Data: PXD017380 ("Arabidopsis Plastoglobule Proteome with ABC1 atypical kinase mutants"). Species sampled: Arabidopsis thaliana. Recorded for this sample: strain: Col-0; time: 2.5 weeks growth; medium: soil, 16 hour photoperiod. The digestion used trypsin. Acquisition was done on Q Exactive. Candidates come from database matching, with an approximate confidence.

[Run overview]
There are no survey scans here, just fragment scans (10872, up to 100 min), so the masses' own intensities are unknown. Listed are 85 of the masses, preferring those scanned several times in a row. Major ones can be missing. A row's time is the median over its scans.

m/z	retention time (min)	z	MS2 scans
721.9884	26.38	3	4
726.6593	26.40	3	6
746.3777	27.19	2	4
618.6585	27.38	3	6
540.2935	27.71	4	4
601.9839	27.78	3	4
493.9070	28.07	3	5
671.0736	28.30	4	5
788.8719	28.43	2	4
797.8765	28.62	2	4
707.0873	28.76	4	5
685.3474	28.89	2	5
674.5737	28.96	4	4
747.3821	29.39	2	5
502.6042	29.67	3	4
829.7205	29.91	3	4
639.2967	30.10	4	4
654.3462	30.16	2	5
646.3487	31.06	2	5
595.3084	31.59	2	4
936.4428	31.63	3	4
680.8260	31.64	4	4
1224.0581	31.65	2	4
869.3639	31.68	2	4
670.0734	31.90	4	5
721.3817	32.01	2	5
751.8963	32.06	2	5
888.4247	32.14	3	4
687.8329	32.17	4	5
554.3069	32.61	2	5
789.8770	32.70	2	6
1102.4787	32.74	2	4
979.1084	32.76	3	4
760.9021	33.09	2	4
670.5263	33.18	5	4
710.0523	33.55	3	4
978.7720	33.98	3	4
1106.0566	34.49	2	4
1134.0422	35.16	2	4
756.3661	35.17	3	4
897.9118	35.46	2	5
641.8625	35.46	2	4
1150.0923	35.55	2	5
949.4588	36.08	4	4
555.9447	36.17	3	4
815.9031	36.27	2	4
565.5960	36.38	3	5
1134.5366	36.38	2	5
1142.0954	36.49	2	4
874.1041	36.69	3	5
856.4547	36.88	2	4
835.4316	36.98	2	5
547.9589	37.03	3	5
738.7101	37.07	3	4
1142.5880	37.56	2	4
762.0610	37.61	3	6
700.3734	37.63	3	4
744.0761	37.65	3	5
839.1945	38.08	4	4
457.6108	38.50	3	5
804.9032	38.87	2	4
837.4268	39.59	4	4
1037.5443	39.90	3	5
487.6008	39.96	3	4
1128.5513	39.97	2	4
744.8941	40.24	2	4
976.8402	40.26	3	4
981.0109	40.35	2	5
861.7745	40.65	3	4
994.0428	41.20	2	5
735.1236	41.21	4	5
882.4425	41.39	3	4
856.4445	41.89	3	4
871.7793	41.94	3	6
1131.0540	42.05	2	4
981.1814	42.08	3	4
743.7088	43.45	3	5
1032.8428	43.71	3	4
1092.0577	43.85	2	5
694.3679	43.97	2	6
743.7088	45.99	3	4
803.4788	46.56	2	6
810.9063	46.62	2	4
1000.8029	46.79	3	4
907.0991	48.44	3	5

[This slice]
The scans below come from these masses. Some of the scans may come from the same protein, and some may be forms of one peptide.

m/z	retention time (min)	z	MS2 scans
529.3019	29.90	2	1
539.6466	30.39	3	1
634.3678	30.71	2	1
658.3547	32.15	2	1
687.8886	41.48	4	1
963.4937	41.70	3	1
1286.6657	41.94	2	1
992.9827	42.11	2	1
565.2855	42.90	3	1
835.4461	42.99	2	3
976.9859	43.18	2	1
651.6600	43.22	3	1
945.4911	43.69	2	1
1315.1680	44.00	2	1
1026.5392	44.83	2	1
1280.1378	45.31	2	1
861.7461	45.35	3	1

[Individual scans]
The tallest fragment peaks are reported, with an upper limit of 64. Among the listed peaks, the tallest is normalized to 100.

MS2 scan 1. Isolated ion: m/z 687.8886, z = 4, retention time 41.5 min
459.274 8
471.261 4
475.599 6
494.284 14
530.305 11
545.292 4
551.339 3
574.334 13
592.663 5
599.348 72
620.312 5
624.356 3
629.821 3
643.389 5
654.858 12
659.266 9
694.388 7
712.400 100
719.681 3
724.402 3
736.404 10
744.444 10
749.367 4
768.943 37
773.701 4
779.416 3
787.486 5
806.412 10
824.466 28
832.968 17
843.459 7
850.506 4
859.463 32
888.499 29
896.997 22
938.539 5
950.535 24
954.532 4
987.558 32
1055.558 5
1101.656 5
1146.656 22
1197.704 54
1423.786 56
Best hit: GLLGQATTTLQQLPEPIKDTLANGLR, strong, 90%
Protein: Probable plastid-lipid-associated protein 9, chloroplastic (PAP9, Q9M2P7)
Peak identities: y4+ 459.274; y9++ 494.284; y5+ 530.305; y11++ 599.348; y6+ 643.389; y13++ 712.400; b8-H2O+ 724.402; y7+ 744.444; y14++ 768.943; y15-NH3++ 824.466; y15++ 832.968; b9+ 843.459; y8+ 859.463; y16++ 896.997; b10-H2O+ 938.539; y9+ 987.558; y11+ 1197.704; y13+ 1423.786

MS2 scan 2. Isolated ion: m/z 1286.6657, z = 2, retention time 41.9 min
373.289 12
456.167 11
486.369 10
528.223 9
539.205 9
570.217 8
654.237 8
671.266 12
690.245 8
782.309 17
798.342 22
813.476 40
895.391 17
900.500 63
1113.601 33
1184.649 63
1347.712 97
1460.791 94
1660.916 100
Best hit: NPEDNTQISLLYANVSPDDILLK, very strong, 99%
Protein: NADH-cytochrome b5 reductase-like protein (CBR2, P83291)
Peak identities: b4+ 456.167; y4+ 486.369; b5+ 570.217; b6-NH3+ 654.237; b6+ 671.266; b7-NH3+ 782.309; y7+ 813.476; b8-NH3+ 895.391; y8+ 900.500; y10+ 1113.601; y11+ 1184.649; y12+ 1347.712; y13+ 1460.791; y15+ 1660.916

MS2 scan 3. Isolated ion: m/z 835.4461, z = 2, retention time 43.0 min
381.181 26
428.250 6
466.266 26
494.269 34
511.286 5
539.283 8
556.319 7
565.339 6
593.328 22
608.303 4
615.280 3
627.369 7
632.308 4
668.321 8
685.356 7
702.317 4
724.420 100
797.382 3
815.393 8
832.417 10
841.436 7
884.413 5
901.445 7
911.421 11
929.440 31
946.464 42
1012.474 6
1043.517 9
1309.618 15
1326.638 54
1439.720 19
Best hit: LSNLGAEFNPPEGIVI, very strong, 99%
Protein: L-ascorbate peroxidase S, chloroplastic/mitochondrial (APXS, Q42592)
Peak identities: b4+ 428.250; b6-NH3+ 539.283; b6+ 556.319; int PPEGIV 593.328; y6+ 627.369; b7-NH3+ 668.321; b7+ 685.356; y7+ 724.420; b8-NH3+ 815.393; b8+ 832.417; b9-NH3+ 929.440; b9+ 946.464; b10+ 1043.517; b13-NH3+ 1309.618; b13+ 1326.638; b14+ 1439.720

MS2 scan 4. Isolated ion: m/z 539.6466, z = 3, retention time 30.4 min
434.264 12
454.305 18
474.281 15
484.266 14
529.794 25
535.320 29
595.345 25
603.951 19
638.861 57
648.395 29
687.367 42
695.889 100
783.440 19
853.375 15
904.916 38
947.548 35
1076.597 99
Best hit: LLNSIENK[+57.0215]ITLSSK, moderate, 75%
Protein: Probable plastid-lipid-associated protein 9, chloroplastic (PAP9, Q9M2P7), if the peptide is right
Peak identities: y4+ 434.264; y8++ 474.281; y9-H2O++ 529.794; y10++ 595.345; y11++ 638.861; y6+ 648.395; y12-NH3++ 687.367; y12++ 695.889; y8+ 947.548; y9+ 1076.597

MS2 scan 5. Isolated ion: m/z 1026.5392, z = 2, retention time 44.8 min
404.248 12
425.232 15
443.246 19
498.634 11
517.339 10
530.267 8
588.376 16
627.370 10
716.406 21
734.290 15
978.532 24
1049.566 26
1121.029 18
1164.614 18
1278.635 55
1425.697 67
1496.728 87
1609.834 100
Best hit: ESLILAFNDAGGFEALVTGK, strong, 90%
Protein: Probable plastid-lipid-associated protein 9, chloroplastic (PAP9, Q9M2P7)
Peak identities: y4+ 404.248; b4-H2O+ 425.232; b4+ 443.246; y5+ 517.339; y6+ 588.376; b6+ 627.370; y10+ 978.532; y11+ 1049.566; y13+ 1278.635; y14+ 1425.697; y15+ 1496.728; y16+ 1609.834

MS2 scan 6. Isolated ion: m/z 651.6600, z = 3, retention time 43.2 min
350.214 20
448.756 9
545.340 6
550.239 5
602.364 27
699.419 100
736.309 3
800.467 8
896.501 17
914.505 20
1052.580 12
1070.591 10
Best hit: WSFEWFGVNTPGSLAVR, very strong, 99%
Protein: Probable plastid-lipid-associated protein 9, chloroplastic (PAP9, Q9M2P7)
Peak identities: y7++ 350.214; y9-H2O++ 448.756; y5+ 545.340; b4+ 550.239; y6+ 602.364; y7+ 699.419; b5+ 736.309; y8+ 800.467; y9-H2O+ 896.501; y9+ 914.505; y11-H2O+ 1052.580; y11+ 1070.591

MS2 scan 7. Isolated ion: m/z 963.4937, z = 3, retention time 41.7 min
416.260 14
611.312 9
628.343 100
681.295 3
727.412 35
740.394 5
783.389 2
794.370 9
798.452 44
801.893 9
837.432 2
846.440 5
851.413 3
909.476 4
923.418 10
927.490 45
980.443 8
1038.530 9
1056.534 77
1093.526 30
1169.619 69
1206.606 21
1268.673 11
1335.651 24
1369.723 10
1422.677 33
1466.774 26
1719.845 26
Best hit: MKEEYLEGLLESPTVIEEAVPDQLR, very strong, 99%
Protein: Probable plastid-lipid-associated protein 9, chloroplastic (PAP9, Q9M2P7)
Peak identities: y3+ 416.260; y5-NH3+ 611.312; y5+ 628.343; b5+ 681.295; y6+ 727.412; b6+ 794.370; y7+ 798.452; b14-H2O++ 801.893; b15-H2O++ 851.413; y8-H2O+ 909.476; b7+ 923.418; y8+ 927.490; b8+ 980.443; y9-H2O+ 1038.530; y9+ 1056.534; b9+ 1093.526; y10+ 1169.619; b10+ 1206.606; y11+ 1268.673; b11+ 1335.651; y12+ 1369.723; b12+ 1422.677; y13+ 1466.774; b15+ 1719.845

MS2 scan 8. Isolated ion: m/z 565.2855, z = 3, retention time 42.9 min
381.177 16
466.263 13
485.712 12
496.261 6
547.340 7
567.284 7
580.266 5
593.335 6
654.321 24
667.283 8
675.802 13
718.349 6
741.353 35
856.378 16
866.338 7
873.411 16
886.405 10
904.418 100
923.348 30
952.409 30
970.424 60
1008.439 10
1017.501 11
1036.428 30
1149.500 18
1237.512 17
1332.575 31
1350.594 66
Best hit: LSNLGAEFNPPEGIVI + an aluminium ion in place of three protons (+23.958 Da) (site open), weak, 40%
Protein: L-ascorbate peroxidase S, chloroplastic/mitochondrial (APXS, Q42592), if the peptide is right
Peak identities: int PPEG 381.177; b8+ 856.378; b9-H2O+ 952.409; b9+ 970.424; b13-H2O+ 1332.575; b13+ 1350.594

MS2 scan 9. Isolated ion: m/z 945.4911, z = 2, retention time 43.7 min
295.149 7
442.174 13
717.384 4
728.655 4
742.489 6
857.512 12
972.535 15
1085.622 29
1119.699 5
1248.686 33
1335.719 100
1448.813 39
Best hit: FFM[+15.9949]ISYLDDEILIVR, very strong, 99%
Protein: Probable plastid-lipid-associated protein 9, chloroplastic (PAP9, Q9M2P7)
Peak identities: b2+ 295.149; b3+ 442.174; y6+ 742.489; y7+ 857.512; y8+ 972.535; y9+ 1085.622; y10+ 1248.686; y11+ 1335.719; y12+ 1448.813

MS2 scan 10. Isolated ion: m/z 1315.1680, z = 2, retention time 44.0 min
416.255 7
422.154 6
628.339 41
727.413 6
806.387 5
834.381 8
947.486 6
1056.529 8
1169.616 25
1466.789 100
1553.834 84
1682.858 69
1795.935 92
Against scan 7, this peptide measures about 259.14 Da lighter. The peaks in common include that scan's y3+, y5+, y6+, y9+, y10+ and y13+. Moved by the same mass: scan 7's b5+ to 422.154 (b3+ here), b9+ to 834.381 (b7+ here), b10+ to 947.486 (b8+ here).
Best hit: EEYLEGLLESPTVIEEAVPDQLR, strong, 90%
Protein: Probable plastid-lipid-associated protein 9, chloroplastic (PAP9, Q9M2P7)
Peak identities: y3+ 416.255; b3+ 422.154; y5+ 628.339; y6+ 727.413; a7+ 806.387; b7+ 834.381; b8+ 947.486; y9+ 1056.529; y10+ 1169.616; y13+ 1466.789; y14+ 1553.834; y15+ 1682.858; y16+ 1795.935

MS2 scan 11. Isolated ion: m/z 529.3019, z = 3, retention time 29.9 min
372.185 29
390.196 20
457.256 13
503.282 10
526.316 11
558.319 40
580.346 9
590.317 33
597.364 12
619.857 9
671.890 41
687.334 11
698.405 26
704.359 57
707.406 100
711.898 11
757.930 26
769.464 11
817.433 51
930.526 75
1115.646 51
Best hit: ATANIK[+57.0215]LLNSIENK, strong, 90%
Protein: Probable plastid-lipid-associated protein 9, chloroplastic (PAP9, Q9M2P7)
Peak identities: y3-H2O+ 372.185; y3+ 390.196; y8-NH3++ 457.256; y4+ 503.282; y9++ 558.319; y5+ 590.317; y11++ 671.890; y6-NH3+ 687.334; y12-H2O++ 698.405; y6+ 704.359; y12++ 707.406; y13++ 757.930; b7+ 769.464; y7+ 817.433; y8+ 930.526; y9+ 1115.646

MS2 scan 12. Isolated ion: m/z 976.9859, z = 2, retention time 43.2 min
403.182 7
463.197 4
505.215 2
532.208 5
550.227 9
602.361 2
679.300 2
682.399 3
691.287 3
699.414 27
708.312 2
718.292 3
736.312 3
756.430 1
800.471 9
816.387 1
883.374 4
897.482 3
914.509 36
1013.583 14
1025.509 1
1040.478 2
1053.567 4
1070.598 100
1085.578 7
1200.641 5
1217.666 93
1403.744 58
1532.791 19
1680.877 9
Same neutral mass as scan 6, at another charge and at about the same time. Shared peaks include scan 6's b4+, b5+, y6+, y7+, y8+, y9+ and y11+.
Best hit: WSFEWFGVNTPGSLAVR, very strong, 99%
Protein: Probable plastid-lipid-associated protein 9, chloroplastic (PAP9, Q9M2P7)
Peak identities: b3-H2O+ 403.182; int FEW 463.197; b4+ 550.227; y6+ 602.361; y7-NH3+ 682.399; y7+ 699.414; a5+ 708.312; b5-H2O+ 718.292; b5+ 736.312; y8+ 800.471; b6+ 883.374; y9-NH3+ 897.482; y9+ 914.509; y10+ 1013.583; y11-NH3+ 1053.567; y11+ 1070.598; y12-NH3+ 1200.641; y12+ 1217.666; y13+ 1403.744; y14+ 1532.791

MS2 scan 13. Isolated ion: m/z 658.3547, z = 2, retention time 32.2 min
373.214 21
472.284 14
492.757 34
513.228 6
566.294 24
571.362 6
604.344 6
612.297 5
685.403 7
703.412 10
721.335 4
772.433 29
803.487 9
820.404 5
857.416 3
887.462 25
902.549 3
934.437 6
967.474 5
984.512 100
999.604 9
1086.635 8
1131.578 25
Best hit: AIFPDSNVVPTR, very strong, 99%
Protein: Protein POST-ILLUMINATION CHLOROPHYLL FLUORESCENCE INCREASE, chloroplastic (PIFI, Q9LVZ5)
Peak identities: y3+ 373.214; y4+ 472.284; y9++ 492.757; int PDSNV 513.228; y10++ 566.294; y5+ 571.362; int PDSNVV 612.297; y6+ 685.403; y7+ 772.433; y8+ 887.462; y9-NH3+ 967.474; y9+ 984.512; y10+ 1131.578

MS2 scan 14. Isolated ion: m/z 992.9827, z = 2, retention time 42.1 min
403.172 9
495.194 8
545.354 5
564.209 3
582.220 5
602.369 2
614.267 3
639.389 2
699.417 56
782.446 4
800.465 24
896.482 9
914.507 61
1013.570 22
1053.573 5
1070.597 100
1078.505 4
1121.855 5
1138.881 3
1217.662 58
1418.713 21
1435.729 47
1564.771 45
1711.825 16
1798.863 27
Relative to scan 6, the neutral mass is about 31.99 Da heavier. Shared peaks include that scan's y6+, y7+, y8+, y9+ and y11+.
Best hit: WSFEW[+31.9898]FGVNTPGSLAVR, strong, 90%
Protein: Probable plastid-lipid-associated protein 9, chloroplastic (PAP9, Q9M2P7)
Peak identities: b3-H2O+ 403.172; int SFEW[+31.9898] 582.220; y6+ 602.369; y7+ 699.417; y8-H2O+ 782.446; y8+ 800.465; y9-H2O+ 896.482; y9+ 914.507; y10+ 1013.570; y11-NH3+ 1053.573; y11+ 1070.597; y12+ 1217.662; y13-NH3+ 1418.713; y13+ 1435.729; y14+ 1564.771; y15+ 1711.825; y16+ 1798.863

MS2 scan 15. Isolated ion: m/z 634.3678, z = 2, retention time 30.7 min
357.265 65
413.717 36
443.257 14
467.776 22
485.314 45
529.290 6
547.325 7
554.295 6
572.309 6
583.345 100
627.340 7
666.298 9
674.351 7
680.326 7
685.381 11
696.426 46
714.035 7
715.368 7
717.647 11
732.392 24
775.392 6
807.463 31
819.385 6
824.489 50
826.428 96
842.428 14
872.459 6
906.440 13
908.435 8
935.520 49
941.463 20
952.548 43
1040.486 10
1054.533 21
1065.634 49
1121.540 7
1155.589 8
Best hit: TTLQQLPEPIK, very strong, 99%
Protein: Probable plastid-lipid-associated protein 9, chloroplastic (PAP9, Q9M2P7)
Peak identities: y8-H2O++ 467.776; b5-H2O+ 554.295; b5+ 572.309; y5+ 583.345; b6+ 685.381; y6+ 696.426; y7-NH3+ 807.463; y7+ 824.489; y8-NH3+ 935.520; y8+ 952.548; y9+ 1065.634

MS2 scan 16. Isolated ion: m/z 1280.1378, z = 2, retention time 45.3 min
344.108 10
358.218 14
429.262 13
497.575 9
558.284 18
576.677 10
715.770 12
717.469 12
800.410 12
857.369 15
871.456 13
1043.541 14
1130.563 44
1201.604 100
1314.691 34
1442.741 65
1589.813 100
Best hit: YSGISYADLFQLASATAIEEAGGPK, strong, 90%
Protein: L-ascorbate peroxidase S, chloroplastic/mitochondrial (APXS, Q42592)
Peak identities: y6+ 558.284; y8+ 800.410; b8+ 857.369; y9+ 871.456; y11+ 1043.541; y12+ 1130.563; y13+ 1201.604; y14+ 1314.691; y15+ 1442.741; y16+ 1589.813

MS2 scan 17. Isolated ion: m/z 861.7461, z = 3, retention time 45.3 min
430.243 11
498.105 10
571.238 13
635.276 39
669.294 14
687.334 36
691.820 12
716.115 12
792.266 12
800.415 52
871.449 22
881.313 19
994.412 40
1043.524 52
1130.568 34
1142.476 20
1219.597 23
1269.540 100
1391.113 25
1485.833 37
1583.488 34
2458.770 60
Best hit: YSGISYADLFQLASATAIEEAGGPK and an aluminium ion in place of three protons (+23.958 Da), position not fixed by the fragments, weak, 40%
Protein: L-ascorbate peroxidase S, chloroplastic/mitochondrial (APXS, Q42592), if the peptide is right
Peak identities: y7+ 687.334; y8+ 800.415; y9+ 871.449; b8+ 881.313; b9+ 994.412; y11+ 1043.524; y12+ 1130.568; b11+ 1269.540

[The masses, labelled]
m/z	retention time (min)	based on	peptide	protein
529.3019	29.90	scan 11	ATANIK[+57.0215]LLNSIENK	PAP9
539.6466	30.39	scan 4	LLNSIENK[+57.0215]ITLSSK (uncertain)	PAP9, if the peptide is right
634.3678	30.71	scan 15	TTLQQLPEPIK	PAP9
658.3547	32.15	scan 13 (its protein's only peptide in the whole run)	AIFPDSNVVPTR	PIFI (rests on one peptide)
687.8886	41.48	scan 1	GLLGQATTTLQQLPEPIKDTLANGLR	PAP9
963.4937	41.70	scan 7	MKEEYLEGLLESPTVIEEAVPDQLR	PAP9
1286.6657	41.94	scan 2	NPEDNTQISLLYANVSPDDILLK	CBR2
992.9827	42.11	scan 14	WSFEW[+31.9898]FGVNTPGSLAVR	PAP9
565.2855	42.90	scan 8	LSNLGAEFNPPEGIVI plus an aluminium ion in place of three protons (+23.958 Da), site not determined (only a guess)	APXS, if the peptide is right
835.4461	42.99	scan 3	LSNLGAEFNPPEGIVI	APXS
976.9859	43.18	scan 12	WSFEWFGVNTPGSLAVR	PAP9
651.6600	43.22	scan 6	WSFEWFGVNTPGSLAVR	PAP9
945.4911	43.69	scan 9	FFM[+15.9949]ISYLDDEILIVR	PAP9
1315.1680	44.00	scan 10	EEYLEGLLESPTVIEEAVPDQLR	PAP9
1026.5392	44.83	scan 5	ESLILAFNDAGGFEALVTGK	PAP9
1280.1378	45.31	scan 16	YSGISYADLFQLASATAIEEAGGPK	APXS
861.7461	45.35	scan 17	YSGISYADLFQLASATAIEEAGGPK with an aluminium ion in place of three protons (+23.958 Da) (unlocalised) (only a guess)	APXS, if the peptide is right

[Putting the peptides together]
- Scans 1, 5, 6, 7, 9, 10, 11, 12, 14 and 15: 8 peptides of Probable plastid-lipid-associated protein 9, chloroplastic (PAP9, Q9M2P7). These scans cover residues 78-97, 132-148, 175-188, 203-253 and 263-277 of its 308 residues. Scan 4 may belong here too.
- Scans 3 and 16: 2 peptides of L-ascorbate peroxidase S, chloroplastic/mitochondrial (APXS, Q42592). These scans cover residues 183-207 and 357-372 of its 372 residues. Scans 8 and 17 may belong here too.